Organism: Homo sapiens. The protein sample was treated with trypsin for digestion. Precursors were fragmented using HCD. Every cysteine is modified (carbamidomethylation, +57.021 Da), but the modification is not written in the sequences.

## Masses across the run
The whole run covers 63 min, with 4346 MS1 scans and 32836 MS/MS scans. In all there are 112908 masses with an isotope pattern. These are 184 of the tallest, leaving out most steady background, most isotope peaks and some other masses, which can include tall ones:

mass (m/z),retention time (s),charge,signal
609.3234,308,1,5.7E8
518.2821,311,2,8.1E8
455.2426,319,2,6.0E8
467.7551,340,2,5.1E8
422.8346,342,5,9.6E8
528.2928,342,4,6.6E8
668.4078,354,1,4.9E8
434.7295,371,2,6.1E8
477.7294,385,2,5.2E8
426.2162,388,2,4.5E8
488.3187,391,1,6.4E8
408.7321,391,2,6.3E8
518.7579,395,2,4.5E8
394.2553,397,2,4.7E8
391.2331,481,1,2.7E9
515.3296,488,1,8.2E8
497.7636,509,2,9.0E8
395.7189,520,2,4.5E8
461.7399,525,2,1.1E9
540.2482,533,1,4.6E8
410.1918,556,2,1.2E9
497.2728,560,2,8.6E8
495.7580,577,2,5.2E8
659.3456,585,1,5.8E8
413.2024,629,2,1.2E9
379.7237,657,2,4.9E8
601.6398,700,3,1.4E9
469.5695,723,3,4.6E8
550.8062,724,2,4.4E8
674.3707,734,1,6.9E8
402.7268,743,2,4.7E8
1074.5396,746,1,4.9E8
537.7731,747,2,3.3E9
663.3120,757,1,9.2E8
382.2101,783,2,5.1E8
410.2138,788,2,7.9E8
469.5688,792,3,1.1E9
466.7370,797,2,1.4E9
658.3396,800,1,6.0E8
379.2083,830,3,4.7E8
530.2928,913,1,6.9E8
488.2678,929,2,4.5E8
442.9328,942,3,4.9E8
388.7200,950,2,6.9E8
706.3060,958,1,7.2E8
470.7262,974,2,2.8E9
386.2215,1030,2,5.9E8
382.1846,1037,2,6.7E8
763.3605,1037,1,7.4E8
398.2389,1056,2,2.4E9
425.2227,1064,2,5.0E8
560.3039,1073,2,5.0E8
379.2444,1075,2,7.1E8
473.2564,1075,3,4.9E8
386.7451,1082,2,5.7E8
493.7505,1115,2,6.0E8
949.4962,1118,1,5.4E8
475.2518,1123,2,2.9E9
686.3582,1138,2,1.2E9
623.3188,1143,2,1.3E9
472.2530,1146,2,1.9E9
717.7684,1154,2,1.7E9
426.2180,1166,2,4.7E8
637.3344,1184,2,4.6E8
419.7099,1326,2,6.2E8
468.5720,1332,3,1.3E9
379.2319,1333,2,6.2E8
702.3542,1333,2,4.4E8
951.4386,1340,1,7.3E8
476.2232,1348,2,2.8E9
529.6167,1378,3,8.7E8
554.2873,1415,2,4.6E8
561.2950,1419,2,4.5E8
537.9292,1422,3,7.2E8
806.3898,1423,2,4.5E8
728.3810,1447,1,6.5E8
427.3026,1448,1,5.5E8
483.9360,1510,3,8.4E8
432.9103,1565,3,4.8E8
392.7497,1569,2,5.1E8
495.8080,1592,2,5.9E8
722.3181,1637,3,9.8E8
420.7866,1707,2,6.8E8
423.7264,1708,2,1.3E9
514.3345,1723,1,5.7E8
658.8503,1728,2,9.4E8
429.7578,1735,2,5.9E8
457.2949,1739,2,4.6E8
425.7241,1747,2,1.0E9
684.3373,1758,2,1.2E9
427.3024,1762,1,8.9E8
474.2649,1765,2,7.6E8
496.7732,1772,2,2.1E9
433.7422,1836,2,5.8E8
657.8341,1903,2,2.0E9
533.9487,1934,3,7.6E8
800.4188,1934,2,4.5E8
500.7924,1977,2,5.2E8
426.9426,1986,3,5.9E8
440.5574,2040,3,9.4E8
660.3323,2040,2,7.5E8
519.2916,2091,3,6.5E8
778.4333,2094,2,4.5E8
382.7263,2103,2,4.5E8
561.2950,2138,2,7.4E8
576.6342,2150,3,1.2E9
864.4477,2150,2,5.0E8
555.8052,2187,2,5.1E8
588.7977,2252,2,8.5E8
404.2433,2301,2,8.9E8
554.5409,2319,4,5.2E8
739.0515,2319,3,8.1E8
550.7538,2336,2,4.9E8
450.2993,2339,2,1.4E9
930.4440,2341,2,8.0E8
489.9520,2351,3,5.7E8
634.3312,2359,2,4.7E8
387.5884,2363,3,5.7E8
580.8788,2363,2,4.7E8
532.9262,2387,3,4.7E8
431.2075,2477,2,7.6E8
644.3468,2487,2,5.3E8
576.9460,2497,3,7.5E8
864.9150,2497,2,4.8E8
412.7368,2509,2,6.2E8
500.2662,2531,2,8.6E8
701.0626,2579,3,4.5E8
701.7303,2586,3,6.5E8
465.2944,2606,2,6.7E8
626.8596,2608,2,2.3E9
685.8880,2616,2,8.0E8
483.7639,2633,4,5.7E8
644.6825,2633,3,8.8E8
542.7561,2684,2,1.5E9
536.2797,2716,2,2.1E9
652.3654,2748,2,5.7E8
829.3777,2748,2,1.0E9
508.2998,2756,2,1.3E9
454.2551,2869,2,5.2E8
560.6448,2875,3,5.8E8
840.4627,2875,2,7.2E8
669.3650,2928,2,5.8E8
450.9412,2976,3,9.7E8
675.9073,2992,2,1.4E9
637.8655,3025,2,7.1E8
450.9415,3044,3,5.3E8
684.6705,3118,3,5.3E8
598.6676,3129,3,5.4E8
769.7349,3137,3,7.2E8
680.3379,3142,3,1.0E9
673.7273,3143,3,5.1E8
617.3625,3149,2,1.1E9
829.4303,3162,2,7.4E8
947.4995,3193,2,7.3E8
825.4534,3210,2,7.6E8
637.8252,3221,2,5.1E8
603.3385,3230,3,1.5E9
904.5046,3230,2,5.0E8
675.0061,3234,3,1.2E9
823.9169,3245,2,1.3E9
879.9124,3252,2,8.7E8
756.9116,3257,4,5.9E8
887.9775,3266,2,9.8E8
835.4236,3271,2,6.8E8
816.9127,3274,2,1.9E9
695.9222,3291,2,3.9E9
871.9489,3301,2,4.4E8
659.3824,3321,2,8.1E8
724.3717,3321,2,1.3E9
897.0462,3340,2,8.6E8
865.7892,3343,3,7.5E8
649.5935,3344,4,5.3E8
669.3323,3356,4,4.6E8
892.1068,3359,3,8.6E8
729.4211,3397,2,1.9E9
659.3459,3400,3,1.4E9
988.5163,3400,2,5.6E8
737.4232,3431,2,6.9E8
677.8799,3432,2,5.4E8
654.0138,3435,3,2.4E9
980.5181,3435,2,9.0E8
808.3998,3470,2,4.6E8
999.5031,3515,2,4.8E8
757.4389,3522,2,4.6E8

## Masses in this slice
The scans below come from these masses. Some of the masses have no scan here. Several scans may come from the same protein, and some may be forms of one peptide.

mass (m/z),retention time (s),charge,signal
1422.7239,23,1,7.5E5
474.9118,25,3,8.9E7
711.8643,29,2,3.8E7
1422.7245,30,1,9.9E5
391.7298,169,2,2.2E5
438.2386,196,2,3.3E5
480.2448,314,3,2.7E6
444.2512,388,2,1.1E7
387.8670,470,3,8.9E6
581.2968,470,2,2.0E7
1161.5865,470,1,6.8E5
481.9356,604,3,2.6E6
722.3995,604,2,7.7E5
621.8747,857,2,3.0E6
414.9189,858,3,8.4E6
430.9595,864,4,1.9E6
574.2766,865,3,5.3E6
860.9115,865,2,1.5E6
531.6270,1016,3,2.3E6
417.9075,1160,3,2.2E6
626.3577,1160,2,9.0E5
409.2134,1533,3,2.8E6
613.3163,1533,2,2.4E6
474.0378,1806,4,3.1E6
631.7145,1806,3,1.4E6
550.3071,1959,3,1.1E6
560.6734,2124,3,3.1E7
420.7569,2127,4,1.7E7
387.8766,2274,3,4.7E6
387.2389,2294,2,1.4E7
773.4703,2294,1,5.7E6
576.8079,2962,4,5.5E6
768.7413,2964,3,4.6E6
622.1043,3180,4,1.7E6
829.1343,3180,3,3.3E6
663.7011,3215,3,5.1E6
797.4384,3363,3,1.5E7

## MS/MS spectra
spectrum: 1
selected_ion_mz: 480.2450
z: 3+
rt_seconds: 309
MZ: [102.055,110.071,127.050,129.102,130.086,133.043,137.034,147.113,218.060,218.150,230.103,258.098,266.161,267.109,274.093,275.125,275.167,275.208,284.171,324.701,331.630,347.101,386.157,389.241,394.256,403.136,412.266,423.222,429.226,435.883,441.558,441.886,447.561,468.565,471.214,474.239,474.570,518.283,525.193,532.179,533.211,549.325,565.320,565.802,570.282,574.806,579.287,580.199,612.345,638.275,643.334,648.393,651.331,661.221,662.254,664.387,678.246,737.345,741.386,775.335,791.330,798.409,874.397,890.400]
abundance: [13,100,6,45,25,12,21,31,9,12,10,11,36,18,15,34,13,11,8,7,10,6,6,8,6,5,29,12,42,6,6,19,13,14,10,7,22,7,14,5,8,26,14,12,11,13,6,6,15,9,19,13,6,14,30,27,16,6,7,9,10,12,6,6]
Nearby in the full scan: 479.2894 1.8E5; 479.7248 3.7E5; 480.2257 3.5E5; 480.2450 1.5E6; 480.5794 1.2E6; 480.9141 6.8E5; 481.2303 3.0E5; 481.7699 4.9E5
Annotated peaks: no assignments
Possible sequences: no peptide assigned

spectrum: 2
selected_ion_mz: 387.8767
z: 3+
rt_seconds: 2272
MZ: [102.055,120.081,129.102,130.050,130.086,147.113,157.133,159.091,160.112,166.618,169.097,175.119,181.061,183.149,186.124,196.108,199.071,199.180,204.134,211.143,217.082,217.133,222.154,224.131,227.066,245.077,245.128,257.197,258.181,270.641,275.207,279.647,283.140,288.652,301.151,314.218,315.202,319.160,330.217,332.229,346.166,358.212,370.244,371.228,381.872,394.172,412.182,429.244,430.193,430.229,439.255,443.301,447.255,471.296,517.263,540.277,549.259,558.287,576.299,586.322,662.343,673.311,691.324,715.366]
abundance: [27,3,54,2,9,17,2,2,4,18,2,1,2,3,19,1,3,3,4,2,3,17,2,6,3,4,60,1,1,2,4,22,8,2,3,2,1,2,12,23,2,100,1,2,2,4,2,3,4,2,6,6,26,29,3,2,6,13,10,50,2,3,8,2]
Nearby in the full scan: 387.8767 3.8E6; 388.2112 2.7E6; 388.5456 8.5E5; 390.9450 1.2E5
Annotated peaks: 102.055 -> a(1)+; 120.081 -> immonium F; 129.102 -> y(1)-H2O+; 130.086 -> y(1)-NH3+; 147.113 -> y(1)+; 166.618 -> y(3)++; 224.131 -> y(4)++; 257.197 -> y(2)-H2O+; 258.181 -> y(2)-NH3+; 275.207 -> y(2)+; 279.647 -> y(5)-H2O++; 288.652 -> y(5)++; 301.151 -> int DGK; 314.218 -> y(3)-H2O+; 315.202 -> y(3)-NH3+; 332.229 -> y(3)+; 358.212 -> int FIP; 381.872 -> prec-H2O+++; 429.244 -> y(4)-H2O+; 430.193 -> int Q(deam)DGK; 430.229 -> y(4)-NH3+; 447.255 -> y(4)+; 558.287 -> y(5)-H2O+; 576.299 -> y(5)+; 586.322 -> b(5)+; 715.366 -> b(6)+
Possible sequences: {"EVFIPQ(deam)DGKK": "secure"}
Source protein: Cysteine--tRNA ligase, cytoplasmic (CARS1, P49589)

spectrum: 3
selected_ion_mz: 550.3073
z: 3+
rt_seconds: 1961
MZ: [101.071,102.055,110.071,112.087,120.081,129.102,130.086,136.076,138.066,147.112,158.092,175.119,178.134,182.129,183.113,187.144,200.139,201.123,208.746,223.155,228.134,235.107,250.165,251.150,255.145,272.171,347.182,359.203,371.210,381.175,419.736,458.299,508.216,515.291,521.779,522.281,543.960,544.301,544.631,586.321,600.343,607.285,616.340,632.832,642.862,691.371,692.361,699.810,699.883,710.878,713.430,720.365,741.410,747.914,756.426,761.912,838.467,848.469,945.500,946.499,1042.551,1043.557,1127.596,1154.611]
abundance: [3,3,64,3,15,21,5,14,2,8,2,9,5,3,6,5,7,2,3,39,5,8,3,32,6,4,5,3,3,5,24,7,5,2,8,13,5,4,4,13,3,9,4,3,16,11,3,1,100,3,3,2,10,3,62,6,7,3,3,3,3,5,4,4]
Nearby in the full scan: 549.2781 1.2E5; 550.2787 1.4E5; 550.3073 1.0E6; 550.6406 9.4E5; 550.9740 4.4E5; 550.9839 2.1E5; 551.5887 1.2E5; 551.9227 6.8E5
Annotated peaks: 110.071 -> immonium H; 112.087 -> immonium R-NH3; 158.092 -> y(1)-NH3+; 175.119 -> y(1)+; 200.139 -> int LN-CO; 223.155 -> a(2)+; 228.134 -> int LN; 251.150 -> b(2)+; 255.145 -> y(2)-NH3+; 272.171 -> y(2)+; 347.182 -> b(3)-H2O+; 544.301 -> prec-H2O+++; 544.631 -> prec-NH3+++; 586.321 -> y(10)++; 600.343 -> y(5)+; 632.832 -> b(11)++; 642.862 -> y(11)++; 691.371 -> y(12)-NH3++; 699.883 -> y(12)++; 713.430 -> y(6)+; 747.914 -> y(13)-NH3++; 756.426 -> y(13)++; 1154.611 -> y(10)-NH3+
Possible sequences: {"HLNLGMNRLNTLPR": "secure"}
Source protein: Ras suppressor protein 1 (RSU1, Q15404)

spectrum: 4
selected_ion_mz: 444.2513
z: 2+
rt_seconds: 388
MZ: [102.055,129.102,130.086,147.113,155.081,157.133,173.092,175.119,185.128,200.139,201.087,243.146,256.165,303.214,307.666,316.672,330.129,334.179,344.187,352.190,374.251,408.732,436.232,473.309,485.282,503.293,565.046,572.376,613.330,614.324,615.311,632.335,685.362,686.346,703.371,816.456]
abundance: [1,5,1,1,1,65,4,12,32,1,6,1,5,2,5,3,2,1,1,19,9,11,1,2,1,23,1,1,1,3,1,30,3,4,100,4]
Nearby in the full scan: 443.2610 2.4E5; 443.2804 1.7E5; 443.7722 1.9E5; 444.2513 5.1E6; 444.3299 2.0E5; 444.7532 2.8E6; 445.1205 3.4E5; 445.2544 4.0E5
Annotated peaks: 102.055 -> immonium E; 157.133 -> a(2)+; 173.092 -> int AE-CO; 175.119 -> y(1)+; 185.128 -> b(2)+; 200.139 -> int AK; 201.087 -> int AE; 243.146 -> y(4)-H2O++; 256.165 -> b(3)+; 303.214 -> y(2)+; 307.666 -> y(5)-H2O++; 316.672 -> y(5)++; 330.129 -> int AEE; 352.190 -> y(6)++; 374.251 -> y(3)+; 408.732 -> y(7)++; 485.282 -> y(4)-H2O+; 503.293 -> y(4)+; 614.324 -> y(5)-H2O+; 615.311 -> y(5)-NH3+; 632.335 -> y(5)+; 685.362 -> y(6)-H2O+; 686.346 -> y(6)-NH3+; 703.371 -> y(6)+; 816.456 -> y(7)+
Possible sequences: {"ALAEEAKR": "secure"}
Source protein: Plectin (PLEC, Q15149)

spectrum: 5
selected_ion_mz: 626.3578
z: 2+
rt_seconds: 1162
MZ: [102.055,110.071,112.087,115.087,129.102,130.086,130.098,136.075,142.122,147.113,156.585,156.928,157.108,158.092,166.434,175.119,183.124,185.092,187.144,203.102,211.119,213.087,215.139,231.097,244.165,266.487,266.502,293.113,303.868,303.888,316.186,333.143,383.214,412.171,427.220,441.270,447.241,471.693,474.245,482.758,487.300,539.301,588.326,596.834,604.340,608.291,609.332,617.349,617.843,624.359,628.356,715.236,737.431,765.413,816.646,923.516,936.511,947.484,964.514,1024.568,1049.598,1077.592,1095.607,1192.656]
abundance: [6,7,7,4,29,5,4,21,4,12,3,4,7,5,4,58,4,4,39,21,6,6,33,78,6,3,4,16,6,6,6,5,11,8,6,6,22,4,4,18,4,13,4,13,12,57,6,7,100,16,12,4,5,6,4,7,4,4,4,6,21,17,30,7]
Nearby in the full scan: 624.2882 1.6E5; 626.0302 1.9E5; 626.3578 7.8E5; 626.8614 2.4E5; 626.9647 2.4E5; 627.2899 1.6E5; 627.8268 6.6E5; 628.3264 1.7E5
Annotated peaks: 110.071 -> immonium H; 112.087 -> immonium R-NH3; 157.108 -> y(1)-H2O+; 158.092 -> y(1)-NH3+; 175.119 -> y(1)+; 211.119 -> b(2)-NH3+; 383.214 -> b(6)++; 447.241 -> b(7)++; 474.245 -> b(8)-NH3++; 482.758 -> b(8)++; 487.300 -> y(4)+; 539.301 -> b(9)++; 617.349 -> prec-H2O++; 617.843 -> prec-NH3++; 624.359 -> y(5)+; 628.356 -> b(5)+; 737.431 -> y(6)+; 765.413 -> b(6)+; 923.516 -> y(7)+; 936.511 -> a(8)+; 947.484 -> b(8)-NH3+; 964.514 -> b(8)+; 1024.568 -> y(8)+; 1049.598 -> a(9)+; 1077.592 -> b(9)+; 1095.607 -> y(9)+
Possible sequences: {"RATWLHQALR": "secure"}
Source protein: C-terminal-binding protein 1 (CTBP1, Q13363)

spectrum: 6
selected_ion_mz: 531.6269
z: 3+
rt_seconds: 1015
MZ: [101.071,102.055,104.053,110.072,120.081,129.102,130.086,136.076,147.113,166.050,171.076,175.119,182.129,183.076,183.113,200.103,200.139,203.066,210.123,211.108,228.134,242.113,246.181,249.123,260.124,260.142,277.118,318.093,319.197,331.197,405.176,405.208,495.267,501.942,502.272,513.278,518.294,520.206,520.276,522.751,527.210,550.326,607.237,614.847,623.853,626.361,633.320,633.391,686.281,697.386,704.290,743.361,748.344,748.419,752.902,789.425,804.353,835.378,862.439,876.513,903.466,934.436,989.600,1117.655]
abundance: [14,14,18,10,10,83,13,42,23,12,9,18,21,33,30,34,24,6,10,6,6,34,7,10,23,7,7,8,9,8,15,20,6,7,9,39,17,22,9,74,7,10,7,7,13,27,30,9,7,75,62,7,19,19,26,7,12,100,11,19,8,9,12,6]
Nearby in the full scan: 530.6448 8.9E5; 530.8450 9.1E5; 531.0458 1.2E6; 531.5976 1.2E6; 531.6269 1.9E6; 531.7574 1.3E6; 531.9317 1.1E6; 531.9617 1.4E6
Annotated peaks: 101.071 -> immonium Q; 102.055 -> immonium E; 120.081 -> immonium F; 129.102 -> y(1)-H2O+; 130.086 -> y(1)-NH3+; 147.113 -> y(1)+; 183.076 -> b(2)-NH3+; 200.103 -> b(2)+; 246.181 -> y(2)+; 331.197 -> int KTT; 405.176 -> int QFE; 550.326 -> y(10)-H2O++; 614.847 -> y(11)-H2O++; 623.853 -> y(11)++; 633.391 -> y(6)+; 697.386 -> y(12)++; 748.419 -> y(7)+; 752.902 -> y(13)-NH3++; 876.513 -> y(8)+; 989.600 -> y(9)+; 1117.655 -> y(10)+
Possible sequences: {"AQFEQLKDGKTTVK": "secure"}
Source protein: Plectin (PLEC, Q15149)
Likely also present: MKETAENYLGHTAK [z=3] - 260.142 -> b(2)+; 319.197 -> y(3)+; 513.278 -> y(5)+; 626.361 -> y(6)+; 789.425 -> y(7)+; 804.353 -> b(7)+; 903.466 -> y(8)+

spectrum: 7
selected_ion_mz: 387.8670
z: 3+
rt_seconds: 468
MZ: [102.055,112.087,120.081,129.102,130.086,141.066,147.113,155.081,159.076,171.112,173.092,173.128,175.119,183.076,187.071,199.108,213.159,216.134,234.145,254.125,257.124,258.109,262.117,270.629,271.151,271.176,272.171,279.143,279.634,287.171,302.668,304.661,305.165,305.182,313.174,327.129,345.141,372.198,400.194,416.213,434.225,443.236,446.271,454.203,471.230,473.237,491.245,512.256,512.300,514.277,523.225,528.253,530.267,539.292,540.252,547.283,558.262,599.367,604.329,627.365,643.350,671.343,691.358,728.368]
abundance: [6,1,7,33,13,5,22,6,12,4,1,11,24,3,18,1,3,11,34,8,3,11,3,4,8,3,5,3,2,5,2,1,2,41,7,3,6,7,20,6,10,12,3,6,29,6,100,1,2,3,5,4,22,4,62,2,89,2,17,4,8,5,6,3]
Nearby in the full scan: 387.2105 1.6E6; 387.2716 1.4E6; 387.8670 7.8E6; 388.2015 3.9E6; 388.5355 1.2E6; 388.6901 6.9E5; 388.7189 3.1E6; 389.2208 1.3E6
Annotated peaks: 102.055 -> immonium E; 112.087 -> immonium R-NH3; 129.102 -> y(1)-H2O+; 130.086 -> y(1)-NH3+; 141.066 -> int AS-H2O; 147.113 -> y(1)+; 159.076 -> int AS; 171.112 -> int LG; 187.071 -> int GE; 216.134 -> y(2)-H2O+; 234.145 -> y(2)+; 254.125 -> b(2)-NH3+; 258.109 -> int GEA; 270.629 -> b(5)-H2O++; 271.151 -> b(2)+; 279.634 -> b(5)++; 287.171 -> y(3)-H2O+; 302.668 -> y(6)++; 305.182 -> y(3)+; 345.141 -> int GEAS; 372.198 -> a(3)+; 400.194 -> b(3)+; 416.213 -> y(4)-H2O+; 434.225 -> y(4)+; 443.236 -> a(4)+; 454.203 -> b(4)-NH3+; 471.230 -> b(4)+; 473.237 -> y(5)-H2O+; 491.245 -> y(5)+; 530.267 -> a(5)+; 540.252 -> b(5)-H2O+; 558.262 -> b(5)+; 604.329 -> y(6)+; 643.350 -> a(6)+; 671.343 -> b(6)+; 691.358 -> y(7)+; 728.368 -> b(7)+
Possible sequences: {"NREASLGEASK": "secure"}
Source protein: Spectrin beta chain, non-erythrocytic 1 (SPTBN1, Q01082)

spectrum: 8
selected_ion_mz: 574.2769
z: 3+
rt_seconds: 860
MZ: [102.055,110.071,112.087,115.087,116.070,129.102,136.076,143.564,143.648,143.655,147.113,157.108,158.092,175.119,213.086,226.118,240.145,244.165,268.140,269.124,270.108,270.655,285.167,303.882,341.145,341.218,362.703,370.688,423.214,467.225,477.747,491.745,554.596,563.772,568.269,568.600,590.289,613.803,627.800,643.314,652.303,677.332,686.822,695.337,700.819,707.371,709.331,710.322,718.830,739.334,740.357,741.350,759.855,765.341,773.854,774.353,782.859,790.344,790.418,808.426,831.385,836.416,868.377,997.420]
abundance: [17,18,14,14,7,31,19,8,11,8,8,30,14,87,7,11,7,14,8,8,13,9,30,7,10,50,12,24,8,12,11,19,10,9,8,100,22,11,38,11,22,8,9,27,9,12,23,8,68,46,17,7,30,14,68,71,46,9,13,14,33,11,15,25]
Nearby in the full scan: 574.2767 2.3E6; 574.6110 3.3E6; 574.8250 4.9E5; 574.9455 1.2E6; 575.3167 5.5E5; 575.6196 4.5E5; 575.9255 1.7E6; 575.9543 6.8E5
Annotated peaks: 102.055 -> immonium E; 112.087 -> immonium R-NH3; 136.076 -> immonium Y; 157.108 -> y(1)-H2O+; 158.092 -> y(1)-NH3+; 175.119 -> y(1)+; 226.118 -> int QP; 268.140 -> b(2)-NH3+; 285.167 -> b(2)+; 362.703 -> b(5)++; 467.225 -> y(3)+; 491.745 -> b(7)++; 563.772 -> b(9)++; 568.269 -> prec-H2O+++; 568.600 -> prec-NH3+++; 627.800 -> b(10)++; 652.303 -> y(5)+; 700.819 -> b(11)-NH3++; 707.371 -> b(5)-NH3+; 709.331 -> b(11)++; 710.322 -> y(11)-NH3++; 718.830 -> y(11)++; 739.334 -> y(6)+; 765.341 -> b(12)-NH3++; 773.854 -> b(12)++; 774.353 -> y(12)-NH3++; 782.859 -> y(12)++; 836.416 -> b(6)-NH3+; 868.377 -> y(7)+; 997.420 -> y(8)+
Possible sequences: {"RQPWREESGQYER": "secure"}
Source protein: Sorbin and SH3 domain-containing protein 1 (SORBS1, Q9BX66)

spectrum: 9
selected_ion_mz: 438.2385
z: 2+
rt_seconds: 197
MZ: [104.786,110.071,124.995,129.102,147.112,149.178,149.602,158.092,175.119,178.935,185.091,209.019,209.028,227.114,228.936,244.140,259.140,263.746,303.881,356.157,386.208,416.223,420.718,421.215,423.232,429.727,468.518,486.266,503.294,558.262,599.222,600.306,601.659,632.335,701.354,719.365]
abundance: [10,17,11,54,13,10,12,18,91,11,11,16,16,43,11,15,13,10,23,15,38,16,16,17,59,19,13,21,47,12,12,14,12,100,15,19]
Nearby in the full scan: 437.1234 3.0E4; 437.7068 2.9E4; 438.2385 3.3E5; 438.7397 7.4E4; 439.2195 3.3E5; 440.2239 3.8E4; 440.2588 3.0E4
Annotated peaks: 158.092 -> y(1)-NH3+; 175.119 -> y(1)+; 227.114 -> b(2)-NH3+; 244.140 -> b(2)+; 259.140 -> y(2)-NH3+; 356.157 -> b(3)-NH3+; 386.208 -> y(6)-NH3++; 429.727 -> prec-NH3++; 486.266 -> b(4)+; 503.294 -> y(4)+; 600.306 -> b(5)+; 632.335 -> y(5)+; 701.354 -> b(6)+
Possible sequences: {"SRELNTR": "probable"}
Source protein: GPALPP motifs-containing protein 1 (GPALPP1, Q8IXQ4)

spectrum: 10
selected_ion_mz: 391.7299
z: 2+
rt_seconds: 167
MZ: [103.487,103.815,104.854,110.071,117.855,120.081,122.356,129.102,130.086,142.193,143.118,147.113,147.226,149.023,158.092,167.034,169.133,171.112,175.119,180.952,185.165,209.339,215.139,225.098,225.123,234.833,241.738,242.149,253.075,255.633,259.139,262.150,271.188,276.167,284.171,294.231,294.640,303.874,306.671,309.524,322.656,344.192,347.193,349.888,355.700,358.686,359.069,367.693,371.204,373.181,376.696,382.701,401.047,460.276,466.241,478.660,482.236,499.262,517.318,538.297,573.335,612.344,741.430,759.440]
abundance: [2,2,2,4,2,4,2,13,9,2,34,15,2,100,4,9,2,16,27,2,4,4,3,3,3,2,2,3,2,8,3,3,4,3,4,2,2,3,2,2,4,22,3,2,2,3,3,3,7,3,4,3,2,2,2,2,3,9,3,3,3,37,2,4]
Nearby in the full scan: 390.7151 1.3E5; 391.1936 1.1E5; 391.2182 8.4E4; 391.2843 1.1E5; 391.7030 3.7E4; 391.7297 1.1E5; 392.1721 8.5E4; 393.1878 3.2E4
Annotated peaks: 110.071 -> immonium H; 129.102 -> y(1)-H2O+; 130.086 -> y(1)-NH3+; 143.118 -> a(2)+; 147.113 -> y(1)+; 171.112 -> b(2)+; 284.171 -> y(2)+; 371.204 -> y(3)+; 466.241 -> int LQSH; 482.236 -> y(4)-NH3+; 499.262 -> y(4)+; 612.344 -> y(5)+
Possible sequences: {"AVLQSHK": "secure"}
Source protein: Tudor domain-containing protein 7 (TDRD7, Q8NHU6)

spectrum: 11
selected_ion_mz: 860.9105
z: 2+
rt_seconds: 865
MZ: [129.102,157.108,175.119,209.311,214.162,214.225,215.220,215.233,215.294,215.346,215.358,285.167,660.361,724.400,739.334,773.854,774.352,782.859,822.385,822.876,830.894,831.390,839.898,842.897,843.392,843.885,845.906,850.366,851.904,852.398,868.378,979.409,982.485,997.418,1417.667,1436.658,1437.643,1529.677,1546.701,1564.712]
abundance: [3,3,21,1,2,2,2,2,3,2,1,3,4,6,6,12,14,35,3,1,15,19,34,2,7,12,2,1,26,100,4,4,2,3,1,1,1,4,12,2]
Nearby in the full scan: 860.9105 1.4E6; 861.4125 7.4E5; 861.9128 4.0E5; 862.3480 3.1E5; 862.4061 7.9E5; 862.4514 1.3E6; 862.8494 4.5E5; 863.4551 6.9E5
Same neutral mass as scan 8, in a different charge state and at about the same time. The peaks in common include scan 8's b(2)+, b(12)++, y(1)+, y(6)+, y(7)+, y(8)+ and y(12)++.
Annotated peaks: 157.108 -> y(1)-H2O+; 175.119 -> y(1)+; 285.167 -> b(2)+; 724.400 -> b(5)+; 739.334 -> y(6)+; 773.854 -> b(12)++; 774.352 -> y(12)-NH3++; 782.859 -> y(12)++; 850.366 -> y(7)-H2O+; 851.904 -> prec-H2O++; 852.398 -> prec-NH3++; 868.378 -> y(7)+; 979.409 -> y(8)-H2O+; 982.485 -> b(7)+; 997.418 -> y(8)+; 1417.667 -> b(11)+; 1436.658 -> y(11)+; 1529.677 -> b(12)-NH3+; 1546.701 -> b(12)+; 1564.712 -> y(12)+
Possible sequences: {"RQPWREESGQYER": "secure"}
Source protein: Sorbin and SH3 domain-containing protein 1 (SORBS1, Q9BX66)

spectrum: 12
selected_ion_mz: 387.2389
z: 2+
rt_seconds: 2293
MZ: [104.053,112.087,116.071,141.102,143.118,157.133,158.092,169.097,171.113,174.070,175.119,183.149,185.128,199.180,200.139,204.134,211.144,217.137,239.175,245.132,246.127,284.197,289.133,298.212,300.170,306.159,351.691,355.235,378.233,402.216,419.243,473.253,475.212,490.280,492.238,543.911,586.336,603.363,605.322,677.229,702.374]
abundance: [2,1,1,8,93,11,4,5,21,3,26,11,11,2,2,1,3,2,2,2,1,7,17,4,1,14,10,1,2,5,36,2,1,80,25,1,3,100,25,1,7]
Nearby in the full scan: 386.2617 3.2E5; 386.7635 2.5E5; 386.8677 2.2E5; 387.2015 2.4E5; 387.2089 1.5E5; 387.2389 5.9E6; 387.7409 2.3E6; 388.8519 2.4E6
Annotated peaks: 104.053 -> immonium M; 112.087 -> immonium R-NH3; 143.118 -> a(2)+; 157.133 -> int LA-CO; 158.092 -> y(1)-NH3+; 171.113 -> b(2)+; 175.119 -> y(1)+; 185.128 -> int LA; 217.137 -> int IM-CO; 245.132 -> int IM; 284.197 -> b(3)+; 289.133 -> y(2)-NH3+; 298.212 -> int ILA; 306.159 -> y(2)+; 355.235 -> b(4)+; 378.233 -> prec-H2O++; 402.216 -> y(3)-NH3+; 419.243 -> y(3)+; 473.253 -> y(4)-NH3+; 490.280 -> y(4)+; 586.336 -> y(5)-NH3+; 603.363 -> y(5)+
Possible sequences: {"GILAIMR": "secure"}
Source protein: Leiomodin-2 (LMOD2, Q6P5Q4)

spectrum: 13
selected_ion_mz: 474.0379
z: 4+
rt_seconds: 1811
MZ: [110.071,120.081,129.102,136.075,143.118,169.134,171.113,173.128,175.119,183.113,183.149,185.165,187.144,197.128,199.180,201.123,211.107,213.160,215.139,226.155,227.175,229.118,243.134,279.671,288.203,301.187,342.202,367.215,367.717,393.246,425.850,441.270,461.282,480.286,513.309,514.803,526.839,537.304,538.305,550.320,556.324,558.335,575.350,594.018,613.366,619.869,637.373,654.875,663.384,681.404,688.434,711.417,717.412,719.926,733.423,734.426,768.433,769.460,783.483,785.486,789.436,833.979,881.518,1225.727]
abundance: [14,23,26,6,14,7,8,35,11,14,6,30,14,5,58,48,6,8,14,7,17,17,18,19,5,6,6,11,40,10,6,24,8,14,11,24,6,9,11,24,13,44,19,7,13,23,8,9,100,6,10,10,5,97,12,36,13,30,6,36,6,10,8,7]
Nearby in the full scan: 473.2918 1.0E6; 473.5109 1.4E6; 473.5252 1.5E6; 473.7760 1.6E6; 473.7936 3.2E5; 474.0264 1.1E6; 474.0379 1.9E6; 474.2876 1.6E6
Annotated peaks: 175.119 -> y(1)+; 185.165 -> int VL-CO; 199.180 -> a(2)+; 211.107 -> int EV-H2O; 213.160 -> int VL; 215.139 -> int LE-CO; 226.155 -> int PK; 227.175 -> b(2)+; 229.118 -> int EV; 243.134 -> int LE; 279.671 -> y(5)++; 342.202 -> int LEV; 461.282 -> y(4)+; 480.286 -> y(13)+++; 513.309 -> y(14)+++; 526.839 -> y(9)++; 556.324 -> y(15)+++; 558.335 -> y(5)+; 594.018 -> y(16)+++; 619.869 -> y(11)++; 654.875 -> y(12)-NH3++; 663.384 -> y(12)++; 711.417 -> y(13)-NH3++; 719.926 -> y(13)++; 769.460 -> y(14)++; 783.483 -> y(7)+; 833.979 -> y(15)++; 881.518 -> y(16)-H2O++
Possible sequences: {"LLEVLSGERLPKPTKGR": "secure"}
Source protein: Spectrin beta chain, non-erythrocytic 1 (SPTBN1, Q01082)
Likely also present: LSINTHPSQKPLSITVR [z=4] - 201.123 -> b(2)+; 575.350 -> y(5)+; 688.434 -> y(6)+; 785.486 -> y(7)+; 1225.727 -> y(11)+

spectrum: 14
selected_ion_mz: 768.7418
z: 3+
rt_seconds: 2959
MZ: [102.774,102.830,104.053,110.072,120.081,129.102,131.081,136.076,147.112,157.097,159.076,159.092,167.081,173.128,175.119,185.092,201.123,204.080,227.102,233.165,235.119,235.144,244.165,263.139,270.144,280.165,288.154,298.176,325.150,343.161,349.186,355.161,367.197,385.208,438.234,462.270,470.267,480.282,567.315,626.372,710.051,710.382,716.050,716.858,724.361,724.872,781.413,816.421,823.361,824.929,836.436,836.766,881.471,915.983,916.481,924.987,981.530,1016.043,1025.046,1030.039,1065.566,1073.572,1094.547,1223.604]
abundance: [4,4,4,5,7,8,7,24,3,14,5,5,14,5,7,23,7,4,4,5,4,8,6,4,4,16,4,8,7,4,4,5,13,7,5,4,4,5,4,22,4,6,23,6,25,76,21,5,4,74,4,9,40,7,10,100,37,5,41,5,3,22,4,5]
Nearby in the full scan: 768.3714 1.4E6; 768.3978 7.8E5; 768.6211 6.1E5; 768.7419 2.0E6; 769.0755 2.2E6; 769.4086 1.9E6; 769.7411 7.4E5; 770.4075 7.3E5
Annotated peaks: 110.072 -> immonium H; 131.081 -> a(2)+; 157.097 -> int SP-CO; 159.076 -> b(2)+; 159.092 -> immonium W; 167.081 -> int SP-H2O; 173.128 -> int SL-CO; 175.119 -> y(1)+; 185.092 -> int SP; 201.123 -> int SL; 235.119 -> int PH; 270.144 -> int SLS-H2O; 280.165 -> int PSL-H2O; 288.154 -> int SLS; 298.176 -> int PSL; 325.150 -> b(4)-H2O+; 343.161 -> b(4)+; 385.208 -> int SPSL; 438.234 -> b(5)-H2O+; 470.267 -> y(4)+; 626.372 -> y(5)+; 716.050 -> y(19)+++; 724.872 -> y(12)++; 781.413 -> y(13)++; 816.421 -> y(14)-NH3++; 824.929 -> y(14)++; 881.471 -> y(15)++; 915.983 -> y(16)-H2O++; 916.481 -> y(16)-NH3++; 924.987 -> y(16)++; 981.530 -> y(17)++; 1016.043 -> y(18)-H2O++; 1025.046 -> y(18)++; 1073.572 -> y(19)++
Possible sequences: {"ASPSLSLSLPHLSWSDRPTPR": "secure"}
Source protein: Sorbin and SH3 domain-containing protein 1 (SORBS1, Q9BX66)

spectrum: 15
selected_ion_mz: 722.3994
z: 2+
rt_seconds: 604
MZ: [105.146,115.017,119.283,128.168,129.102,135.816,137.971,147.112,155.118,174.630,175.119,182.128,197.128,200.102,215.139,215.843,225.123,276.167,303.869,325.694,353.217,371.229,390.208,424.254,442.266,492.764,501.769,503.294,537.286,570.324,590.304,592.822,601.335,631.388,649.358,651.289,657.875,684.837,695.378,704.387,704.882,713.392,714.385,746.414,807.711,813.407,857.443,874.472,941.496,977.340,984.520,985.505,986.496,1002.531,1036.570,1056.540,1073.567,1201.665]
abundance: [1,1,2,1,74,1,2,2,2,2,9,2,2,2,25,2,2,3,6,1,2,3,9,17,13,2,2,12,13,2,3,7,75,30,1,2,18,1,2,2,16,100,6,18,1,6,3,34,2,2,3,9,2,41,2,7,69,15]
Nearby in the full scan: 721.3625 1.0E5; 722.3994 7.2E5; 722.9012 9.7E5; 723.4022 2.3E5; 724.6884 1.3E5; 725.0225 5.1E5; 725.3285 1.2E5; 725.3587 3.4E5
Annotated peaks: 175.119 -> y(1)+; 200.102 -> int AQ; 215.139 -> a(2)+; 225.123 -> b(2)-H2O+; 276.167 -> y(2)+; 353.217 -> b(3)-H2O+; 371.229 -> b(3)+; 390.208 -> y(3)+; 424.254 -> b(4)-H2O+; 442.266 -> b(4)+; 492.764 -> y(8)-H2O++; 501.769 -> y(8)++; 503.294 -> y(4)+; 537.286 -> y(9)++; 570.324 -> b(5)+; 592.822 -> y(10)-NH3++; 601.335 -> y(10)++; 631.388 -> y(5)+; 649.358 -> y(11)-NH3++; 657.875 -> y(11)++; 713.392 -> prec-H2O++; 746.414 -> y(6)+; 813.407 -> b(7)+; 857.443 -> y(7)-NH3+; 874.472 -> y(7)+; 941.496 -> b(8)+; 984.520 -> y(8)-H2O+; 985.505 -> y(8)-NH3+; 1002.531 -> y(8)+; 1036.570 -> b(9)-H2O+; 1056.540 -> y(9)-NH3+; 1073.567 -> y(9)+; 1201.665 -> y(10)+
Possible sequences: {"EIKAQQDKLNTR": "secure"}
Source protein: Spectrin beta chain, non-erythrocytic 1 (SPTBN1, Q01082)

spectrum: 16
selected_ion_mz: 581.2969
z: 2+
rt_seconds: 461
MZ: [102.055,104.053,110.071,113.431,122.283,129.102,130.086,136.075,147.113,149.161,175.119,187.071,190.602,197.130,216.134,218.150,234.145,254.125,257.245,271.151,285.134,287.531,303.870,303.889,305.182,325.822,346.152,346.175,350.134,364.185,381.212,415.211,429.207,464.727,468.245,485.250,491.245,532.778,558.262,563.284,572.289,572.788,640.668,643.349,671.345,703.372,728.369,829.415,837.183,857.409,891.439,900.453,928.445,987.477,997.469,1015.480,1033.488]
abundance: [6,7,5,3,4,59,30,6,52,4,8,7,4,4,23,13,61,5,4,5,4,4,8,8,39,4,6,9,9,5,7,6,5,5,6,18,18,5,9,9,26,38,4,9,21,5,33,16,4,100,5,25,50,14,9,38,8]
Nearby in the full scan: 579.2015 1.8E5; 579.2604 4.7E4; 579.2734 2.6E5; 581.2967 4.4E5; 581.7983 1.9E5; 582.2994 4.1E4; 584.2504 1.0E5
Same neutral mass as scan 7, at another charge and at about the same time. The peaks in common include scan 7's b(2)+, b(5)+, b(6)+, b(7)+, y(1)+, y(2)+, y(3)+ and y(5)+.
Annotated peaks: 102.055 -> immonium E; 129.102 -> y(1)-H2O+; 130.086 -> y(1)-NH3+; 147.113 -> y(1)+; 187.071 -> int GE; 216.134 -> y(2)-H2O+; 234.145 -> y(2)+; 254.125 -> b(2)-NH3+; 271.151 -> b(2)+; 305.182 -> y(3)+; 429.207 -> b(8)++; 464.727 -> b(9)++; 491.245 -> y(5)+; 558.262 -> b(5)+; 572.289 -> prec-H2O++; 572.788 -> prec-NH3++; 643.349 -> a(6)+; 671.345 -> b(6)+; 728.369 -> b(7)+; 829.415 -> a(8)+; 857.409 -> b(8)+; 891.439 -> y(9)+; 900.453 -> a(9)+; 928.445 -> b(9)+; 987.477 -> a(10)+; 997.469 -> b(10)-H2O+; 1015.480 -> b(10)+
Possible sequences: {"NREASLGEASK": "secure"}
Source protein: Spectrin beta chain, non-erythrocytic 1 (SPTBN1, Q01082)

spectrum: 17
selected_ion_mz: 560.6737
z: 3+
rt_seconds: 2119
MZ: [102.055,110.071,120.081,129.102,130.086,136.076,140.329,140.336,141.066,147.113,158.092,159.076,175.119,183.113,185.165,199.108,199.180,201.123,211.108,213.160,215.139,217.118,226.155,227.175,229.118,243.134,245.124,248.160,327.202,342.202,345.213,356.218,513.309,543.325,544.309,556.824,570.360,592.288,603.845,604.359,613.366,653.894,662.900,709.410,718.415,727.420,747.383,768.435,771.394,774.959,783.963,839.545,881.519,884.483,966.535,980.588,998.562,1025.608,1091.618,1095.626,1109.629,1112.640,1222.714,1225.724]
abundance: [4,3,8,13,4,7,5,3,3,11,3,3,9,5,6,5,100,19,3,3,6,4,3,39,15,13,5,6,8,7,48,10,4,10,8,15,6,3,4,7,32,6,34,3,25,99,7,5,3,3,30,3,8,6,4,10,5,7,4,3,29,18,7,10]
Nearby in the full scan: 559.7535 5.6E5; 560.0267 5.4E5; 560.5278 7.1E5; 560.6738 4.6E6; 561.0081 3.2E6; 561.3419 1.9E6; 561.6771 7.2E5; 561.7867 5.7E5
Compared with scan 13, this peptide measures about 213.12 Da lighter. Shared peaks include scan 13's b(2)+. Moved by the same mass, divided by the ion's charge: that scan's y(4)+ to 248.160 (y(2)+ here), y(5)+ to 345.213 (y(3)+ here), y(7)+ to 570.360 (y(5)+ here), y(11)++ to 513.309 (y(9)++ here), y(12)++ to 556.824 (y(10)++ here).
Annotated peaks: 102.055 -> immonium E; 129.102 -> y(1)-H2O+; 130.086 -> y(1)-NH3+; 147.113 -> y(1)+; 183.113 -> int LS-H2O; 185.165 -> int VL-CO; 199.108 -> int PT; 199.180 -> a(2)+; 201.123 -> int LS; 211.108 -> int EV-H2O; 213.160 -> int VL; 215.139 -> int LE-CO; 226.155 -> int PK; 227.175 -> b(2)+; 229.118 -> int EV; 243.134 -> int LE; 248.160 -> y(2)+; 327.202 -> y(3)-H2O+; 342.202 -> int LEV; 345.213 -> y(3)+; 356.218 -> b(3)+; 513.309 -> y(9)++; 556.824 -> y(10)++; 570.360 -> y(5)+; 604.359 -> b(11)++; 613.366 -> y(11)++; 653.894 -> y(12)-H2O++; 662.900 -> y(12)++; 718.415 -> y(13)-H2O++; 727.420 -> y(13)++; 774.959 -> y(14)-H2O++; 783.963 -> y(14)++; 839.545 -> y(7)+; 1025.608 -> y(9)+; 1112.640 -> y(10)+; 1225.724 -> y(11)+
Possible sequences: {"LLEVLSGERLPKPTK": "secure"}
Source protein: Spectrin beta chain, non-erythrocytic 1 (SPTBN1, Q01082)

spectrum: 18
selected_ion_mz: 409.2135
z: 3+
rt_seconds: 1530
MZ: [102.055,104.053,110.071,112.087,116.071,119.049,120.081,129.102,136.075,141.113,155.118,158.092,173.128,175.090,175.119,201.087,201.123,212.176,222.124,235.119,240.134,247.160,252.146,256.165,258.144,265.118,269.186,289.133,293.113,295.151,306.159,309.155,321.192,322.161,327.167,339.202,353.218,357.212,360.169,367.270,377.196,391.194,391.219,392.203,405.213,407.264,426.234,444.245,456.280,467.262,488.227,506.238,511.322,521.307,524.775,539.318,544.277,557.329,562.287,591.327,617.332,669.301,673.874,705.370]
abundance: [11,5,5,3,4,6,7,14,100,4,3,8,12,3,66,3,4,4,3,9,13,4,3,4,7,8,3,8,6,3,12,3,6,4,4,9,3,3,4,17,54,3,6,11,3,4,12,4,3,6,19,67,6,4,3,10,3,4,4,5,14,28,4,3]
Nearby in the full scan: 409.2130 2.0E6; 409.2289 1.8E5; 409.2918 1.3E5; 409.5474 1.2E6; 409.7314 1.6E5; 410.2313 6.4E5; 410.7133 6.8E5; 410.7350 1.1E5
Annotated peaks: 102.055 -> a(1)+; 104.053 -> immonium M; 112.087 -> immonium R-NH3; 136.075 -> immonium Y; 158.092 -> y(1)-NH3+; 173.128 -> int SI-CO; 175.119 -> y(1)+; 201.087 -> int EA; 201.123 -> int SI; 240.134 -> b(2)-H2O+; 258.144 -> b(2)+; 265.118 -> int YE-CO; 289.133 -> y(2)-NH3+; 293.113 -> int YE; 306.159 -> y(2)+; 339.202 -> b(3)-H2O+; 357.212 -> b(3)+; 360.169 -> y(3)-NH3+; 377.196 -> y(3)+; 426.234 -> b(4)-H2O+; 444.245 -> b(4)+; 488.227 -> y(4)-H2O+; 506.238 -> y(4)+; 539.318 -> b(5)-H2O+; 557.329 -> b(5)+; 669.301 -> y(5)+
Possible sequences: {"EKVSIYEAMR": "secure"}
Source protein: Plectin (PLEC, Q15149)

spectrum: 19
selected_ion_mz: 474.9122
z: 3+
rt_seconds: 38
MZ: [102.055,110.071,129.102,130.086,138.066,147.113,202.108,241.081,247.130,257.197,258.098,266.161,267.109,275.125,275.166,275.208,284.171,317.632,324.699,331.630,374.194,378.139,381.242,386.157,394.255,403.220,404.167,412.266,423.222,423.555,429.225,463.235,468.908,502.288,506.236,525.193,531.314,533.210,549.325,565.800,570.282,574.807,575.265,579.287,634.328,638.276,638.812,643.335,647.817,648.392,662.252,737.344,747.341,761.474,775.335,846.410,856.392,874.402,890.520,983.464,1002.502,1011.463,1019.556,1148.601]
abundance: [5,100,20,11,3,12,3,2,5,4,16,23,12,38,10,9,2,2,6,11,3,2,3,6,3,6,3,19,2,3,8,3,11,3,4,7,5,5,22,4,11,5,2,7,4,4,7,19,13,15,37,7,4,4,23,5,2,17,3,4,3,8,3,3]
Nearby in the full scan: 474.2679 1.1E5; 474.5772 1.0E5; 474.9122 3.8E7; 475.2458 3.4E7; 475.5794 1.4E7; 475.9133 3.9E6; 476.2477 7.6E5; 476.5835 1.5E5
Annotated peaks: 102.055 -> immonium E; 110.071 -> immonium H; 129.102 -> y(1)-H2O+; 130.086 -> y(1)-NH3+; 138.066 -> b(2)++; 147.113 -> y(1)+; 247.130 -> a(2)+; 257.197 -> y(2)-H2O+; 266.161 -> int HK; 267.109 -> b(4)++; 275.125 -> b(2)+; 275.166 -> y(4)++; 275.208 -> y(2)+; 324.699 -> y(5)++; 331.630 -> b(5)++; 374.194 -> int VHH; 381.242 -> y(6)++; 386.157 -> b(3)-H2O+; 394.255 -> y(3)-H2O+; 403.220 -> int HHK; 404.167 -> b(3)+; 412.266 -> y(3)+; 429.225 -> y(10)+++; 468.908 -> prec-H2O+++; 502.288 -> int VHHK; 506.236 -> b(8)++; 525.193 -> int HEEE; 531.314 -> y(4)-H2O+; 533.210 -> b(4)+; 549.325 -> y(4)+; 565.800 -> y(9)-H2O++; 574.807 -> y(9)++; 634.328 -> y(10)-H2O++; 638.812 -> b(10)++; 643.335 -> y(10)++; 648.392 -> y(5)+; 662.252 -> b(5)+; 747.341 -> a(6)+; 761.474 -> y(6)+; 775.335 -> b(6)+; 846.410 -> a(7)+; 856.392 -> b(7)-H2O+; 874.402 -> b(7)+; 890.520 -> y(7)+; 983.464 -> a(8)+; 1011.463 -> b(8)+; 1019.556 -> y(8)+; 1148.601 -> y(9)+
Possible sequences: {"HHEEEIVHHKK": "secure"}
Source protein: ATPase inhibitor, mitochondrial (ATP5IF1, Q9UII2)

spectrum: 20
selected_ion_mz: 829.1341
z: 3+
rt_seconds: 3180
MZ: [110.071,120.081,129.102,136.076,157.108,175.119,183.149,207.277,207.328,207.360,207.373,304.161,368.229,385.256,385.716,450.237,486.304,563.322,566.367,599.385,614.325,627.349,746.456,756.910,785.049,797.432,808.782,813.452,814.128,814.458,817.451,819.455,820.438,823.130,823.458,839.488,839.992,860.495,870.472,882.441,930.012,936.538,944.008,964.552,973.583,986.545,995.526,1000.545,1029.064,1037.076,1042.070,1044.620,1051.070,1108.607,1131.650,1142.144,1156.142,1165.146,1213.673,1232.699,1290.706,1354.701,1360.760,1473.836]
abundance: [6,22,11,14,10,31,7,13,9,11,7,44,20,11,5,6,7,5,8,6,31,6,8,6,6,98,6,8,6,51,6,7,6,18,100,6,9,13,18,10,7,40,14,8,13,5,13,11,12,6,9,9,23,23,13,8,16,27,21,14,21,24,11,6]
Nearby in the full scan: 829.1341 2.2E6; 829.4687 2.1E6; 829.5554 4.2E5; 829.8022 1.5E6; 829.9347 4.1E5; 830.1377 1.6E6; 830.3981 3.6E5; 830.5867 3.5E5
Annotated peaks: 120.081 -> immonium F; 157.108 -> y(1)-H2O+; 175.119 -> y(1)+; 368.229 -> y(3)-NH3+; 385.256 -> y(3)+; 385.716 -> b(7)++; 450.237 -> b(8)++; 486.304 -> y(4)+; 563.322 -> b(10)++; 599.385 -> y(5)+; 614.325 -> b(6)+; 627.349 -> b(11)++; 746.456 -> y(6)+; 756.910 -> b(14)++; 813.452 -> b(15)++; 823.130 -> prec-H2O+++; 823.458 -> prec-NH3+++; 860.495 -> y(7)+; 870.472 -> b(16)++; 882.441 -> b(8)-NH3+; 936.538 -> y(16)++; 944.008 -> b(17)++; 973.583 -> y(8)+; 995.526 -> b(9)-NH3+; 1000.545 -> b(18)++; 1042.070 -> b(19)-H2O++; 1044.620 -> y(9)+; 1051.070 -> b(19)++; 1108.607 -> y(20)++; 1131.650 -> y(10)+; 1156.142 -> b(21)++; 1165.146 -> y(21)++; 1232.699 -> y(11)+; 1360.760 -> y(12)+; 1473.836 -> y(13)+
Possible sequences: {"RIGTADRELIQTSALNFLTPLR": "secure"}
Source protein: Endophilin-B1 (SH3GLB1, Q9Y371)

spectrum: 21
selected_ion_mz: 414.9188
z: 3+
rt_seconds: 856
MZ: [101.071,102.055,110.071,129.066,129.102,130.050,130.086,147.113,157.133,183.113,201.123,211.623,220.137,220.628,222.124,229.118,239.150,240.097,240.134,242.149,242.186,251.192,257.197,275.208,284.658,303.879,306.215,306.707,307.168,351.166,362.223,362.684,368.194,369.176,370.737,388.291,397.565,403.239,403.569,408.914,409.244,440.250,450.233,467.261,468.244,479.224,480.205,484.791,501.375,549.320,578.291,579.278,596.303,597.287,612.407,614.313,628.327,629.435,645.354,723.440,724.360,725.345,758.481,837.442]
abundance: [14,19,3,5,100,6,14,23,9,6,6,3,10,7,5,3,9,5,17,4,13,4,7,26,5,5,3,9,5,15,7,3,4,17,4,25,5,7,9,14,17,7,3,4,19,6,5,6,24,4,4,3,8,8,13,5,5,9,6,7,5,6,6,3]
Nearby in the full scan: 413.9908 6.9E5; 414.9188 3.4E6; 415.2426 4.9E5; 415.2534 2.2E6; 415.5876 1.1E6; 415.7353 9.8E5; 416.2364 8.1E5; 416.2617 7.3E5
Annotated peaks: 101.071 -> a(1)+; 102.055 -> immonium E; 129.102 -> y(1)-H2O+; 130.086 -> y(1)-NH3+; 147.113 -> y(1)+; 201.123 -> int EV-CO; 229.118 -> int EV; 239.150 -> b(2)-H2O+; 240.134 -> b(2)-NH3+; 242.149 -> int QL; 242.186 -> int IK; 251.192 -> y(4)++; 257.197 -> y(2)-H2O+; 275.208 -> y(2)+; 306.707 -> y(5)-NH3++; 362.684 -> b(6)-H2O++; 368.194 -> b(3)-H2O+; 369.176 -> b(3)-NH3+; 370.737 -> y(6)-H2O++; 388.291 -> y(3)+; 408.914 -> prec-H2O+++; 409.244 -> prec-NH3+++; 467.261 -> b(4)-H2O+; 468.244 -> b(4)-NH3+; 484.791 -> y(8)-H2O++; 501.375 -> y(4)+; 596.303 -> b(5)-H2O+; 597.287 -> b(5)-NH3+; 612.407 -> y(5)-NH3+; 614.313 -> b(5)+; 629.435 -> y(5)+; 724.360 -> b(6)-H2O+; 725.345 -> b(6)-NH3+; 758.481 -> y(6)+; 837.442 -> b(7)-H2O+
Possible sequences: {"QKEVEQLIKK": "secure"}
Source protein: Proteasome subunit alpha type-4 (PSMA4, P25789)

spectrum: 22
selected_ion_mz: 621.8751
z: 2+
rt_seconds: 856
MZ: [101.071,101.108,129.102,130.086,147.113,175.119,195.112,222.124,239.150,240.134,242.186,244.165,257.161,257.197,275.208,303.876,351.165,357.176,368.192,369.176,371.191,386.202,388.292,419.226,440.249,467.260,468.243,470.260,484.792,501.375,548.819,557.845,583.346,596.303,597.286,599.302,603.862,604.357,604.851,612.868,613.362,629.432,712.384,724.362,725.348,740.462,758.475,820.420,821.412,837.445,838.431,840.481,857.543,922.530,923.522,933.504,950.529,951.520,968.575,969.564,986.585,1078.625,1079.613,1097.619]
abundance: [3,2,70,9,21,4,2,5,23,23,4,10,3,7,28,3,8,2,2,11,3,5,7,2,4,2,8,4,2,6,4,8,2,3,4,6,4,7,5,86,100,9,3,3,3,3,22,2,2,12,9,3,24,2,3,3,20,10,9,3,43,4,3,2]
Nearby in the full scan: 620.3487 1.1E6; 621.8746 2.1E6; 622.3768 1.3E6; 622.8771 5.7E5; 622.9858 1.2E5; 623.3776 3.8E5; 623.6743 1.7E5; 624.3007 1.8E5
Same neutral mass as scan 21, in a different charge state and at about the same time. Shared peaks include that scan's y(1)+, y(2)+, y(3)+, y(4)+, y(5)+ and y(6)+.
Annotated peaks: 101.071 -> a(1)+; 101.108 -> immonium K; 129.102 -> y(1)-H2O+; 130.086 -> y(1)-NH3+; 147.113 -> y(1)+; 239.150 -> b(2)-H2O+; 240.134 -> b(2)-NH3+; 242.186 -> int IK; 257.161 -> b(2)+; 257.197 -> y(2)-H2O+; 275.208 -> y(2)+; 357.176 -> int VEQ; 368.192 -> b(3)-H2O+; 369.176 -> b(3)-NH3+; 371.191 -> int EQL; 386.202 -> b(3)+; 388.292 -> y(3)+; 419.226 -> b(7)-H2O++; 467.260 -> b(4)-H2O+; 468.243 -> b(4)-NH3+; 470.260 -> int VEQL; 484.792 -> y(8)-H2O++; 501.375 -> y(4)+; 548.819 -> b(9)++; 557.845 -> y(9)++; 596.303 -> b(5)-H2O+; 597.286 -> b(5)-NH3+; 612.868 -> prec-H2O++; 613.362 -> prec-NH3++; 629.432 -> y(5)+; 724.362 -> b(6)-H2O+; 725.348 -> b(6)-NH3+; 740.462 -> y(6)-H2O+; 758.475 -> y(6)+; 837.445 -> b(7)-H2O+; 838.431 -> b(7)-NH3+; 857.543 -> y(7)+; 950.529 -> b(8)-H2O+; 951.520 -> b(8)-NH3+; 968.575 -> y(8)-H2O+; 969.564 -> y(8)-NH3+; 986.585 -> y(8)+; 1078.625 -> b(9)-H2O+; 1079.613 -> b(9)-NH3+
Possible sequences: {"QKEVEQLIKK": "secure"}
Source protein: Proteasome subunit alpha type-4 (PSMA4, P25789)

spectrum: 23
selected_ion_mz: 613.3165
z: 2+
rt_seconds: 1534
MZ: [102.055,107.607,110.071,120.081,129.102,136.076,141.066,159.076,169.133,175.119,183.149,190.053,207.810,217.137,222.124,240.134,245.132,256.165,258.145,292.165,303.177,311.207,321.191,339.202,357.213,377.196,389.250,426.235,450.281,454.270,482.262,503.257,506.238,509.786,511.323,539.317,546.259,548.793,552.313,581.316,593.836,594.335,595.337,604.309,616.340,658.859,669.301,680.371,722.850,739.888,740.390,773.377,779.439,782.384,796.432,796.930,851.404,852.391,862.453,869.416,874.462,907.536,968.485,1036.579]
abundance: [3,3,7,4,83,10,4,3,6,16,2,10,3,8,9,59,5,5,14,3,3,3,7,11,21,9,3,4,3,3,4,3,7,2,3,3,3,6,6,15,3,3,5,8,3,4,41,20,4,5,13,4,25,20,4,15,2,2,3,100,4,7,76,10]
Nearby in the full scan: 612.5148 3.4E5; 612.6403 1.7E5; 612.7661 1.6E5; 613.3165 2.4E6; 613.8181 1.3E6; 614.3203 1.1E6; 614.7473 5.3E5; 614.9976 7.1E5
The same neutral mass as scan 18, in a different charge state and at about the same time. The peaks in common include that scan's b(2)+, b(3)+, y(1)+, y(3)+, y(4)+ and y(5)+.
Annotated peaks: 102.055 -> a(1)+; 136.076 -> immonium Y; 175.119 -> y(1)+; 240.134 -> b(2)-H2O+; 258.145 -> b(2)+; 339.202 -> b(3)-H2O+; 357.213 -> b(3)+; 377.196 -> y(3)+; 426.235 -> b(4)-H2O+; 506.238 -> y(4)+; 539.317 -> b(5)-H2O+; 548.793 -> y(9)++; 604.309 -> prec-H2O++; 669.301 -> y(5)+; 782.384 -> y(6)+; 851.404 -> y(7)-H2O+; 852.391 -> y(7)-NH3+; 869.416 -> y(7)+; 968.485 -> y(8)+
Possible sequences: {"EKVSIYEAMR": "secure"}
Source protein: Plectin (PLEC, Q15149)

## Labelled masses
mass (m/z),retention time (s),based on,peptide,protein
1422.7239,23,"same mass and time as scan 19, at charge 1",HHEEEIVHHKK,ATP5IF1
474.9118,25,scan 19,HHEEEIVHHKK,ATP5IF1
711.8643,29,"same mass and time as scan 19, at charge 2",HHEEEIVHHKK,ATP5IF1
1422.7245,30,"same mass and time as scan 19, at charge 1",HHEEEIVHHKK,ATP5IF1
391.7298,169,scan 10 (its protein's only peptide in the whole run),AVLQSHK,TDRD7 (rests on one peptide)
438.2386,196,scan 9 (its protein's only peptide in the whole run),SRELNTR,GPALPP1 (rests on one peptide)
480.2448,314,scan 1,not assigned,-
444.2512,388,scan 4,ALAEEAKR,PLEC
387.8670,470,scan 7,NREASLGEASK,SPTBN1
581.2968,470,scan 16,NREASLGEASK,SPTBN1
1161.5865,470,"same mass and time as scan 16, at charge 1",NREASLGEASK,SPTBN1
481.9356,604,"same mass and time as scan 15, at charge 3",EIKAQQDKLNTR,SPTBN1
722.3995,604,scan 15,EIKAQQDKLNTR,SPTBN1
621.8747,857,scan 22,QKEVEQLIKK,PSMA4
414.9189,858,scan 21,QKEVEQLIKK,PSMA4
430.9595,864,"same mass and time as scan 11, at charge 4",RQPWREESGQYER,SORBS1
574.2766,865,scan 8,RQPWREESGQYER,SORBS1
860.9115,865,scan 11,RQPWREESGQYER,SORBS1
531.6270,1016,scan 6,AQFEQLKDGKTTVK,PLEC
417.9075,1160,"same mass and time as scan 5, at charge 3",RATWLHQALR,CTBP1
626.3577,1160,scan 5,RATWLHQALR,CTBP1
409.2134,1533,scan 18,EKVSIYEAMR,PLEC
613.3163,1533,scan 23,EKVSIYEAMR,PLEC
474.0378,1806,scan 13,LLEVLSGERLPKPTKGR,SPTBN1
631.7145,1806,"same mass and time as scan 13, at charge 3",LLEVLSGERLPKPTKGR,SPTBN1
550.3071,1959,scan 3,HLNLGMNRLNTLPR,RSU1
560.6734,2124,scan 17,LLEVLSGERLPKPTK,SPTBN1
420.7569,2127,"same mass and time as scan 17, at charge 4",LLEVLSGERLPKPTK,SPTBN1
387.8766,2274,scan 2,EVFIPQ(deam)DGKK,CARS1
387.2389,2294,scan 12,GILAIMR,LMOD2
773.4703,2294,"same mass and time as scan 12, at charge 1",GILAIMR,LMOD2
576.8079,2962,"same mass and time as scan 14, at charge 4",ASPSLSLSLPHLSWSDRPTPR,SORBS1
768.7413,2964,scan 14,ASPSLSLSLPHLSWSDRPTPR,SORBS1
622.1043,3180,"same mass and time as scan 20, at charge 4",RIGTADRELIQTSALNFLTPLR,SH3GLB1
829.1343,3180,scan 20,RIGTADRELIQTSALNFLTPLR,SH3GLB1
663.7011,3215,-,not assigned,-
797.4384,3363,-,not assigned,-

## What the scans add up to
- Scans 4, 6, 18 and 23: 3 peptides of Plectin (PLEC, Q15149). These scans cover residues 1945-1952, 3463-3476 and 3504-3513 of its 4684 residues.
- Scans 7, 13, 15, 16 and 17: 4 peptides of Spectrin beta chain, non-erythrocytic 1 (SPTBN1, Q01082). These scans cover residues 91-107, 925-936 and 1053-1063 of its 2364 residues.
- Scans 8, 11 and 14: 2 peptides of Sorbin and SH3 domain-containing protein 1 (SORBS1, Q9BX66). These scans cover residues 1027-1047 and 1117-1129 of its 1292 residues.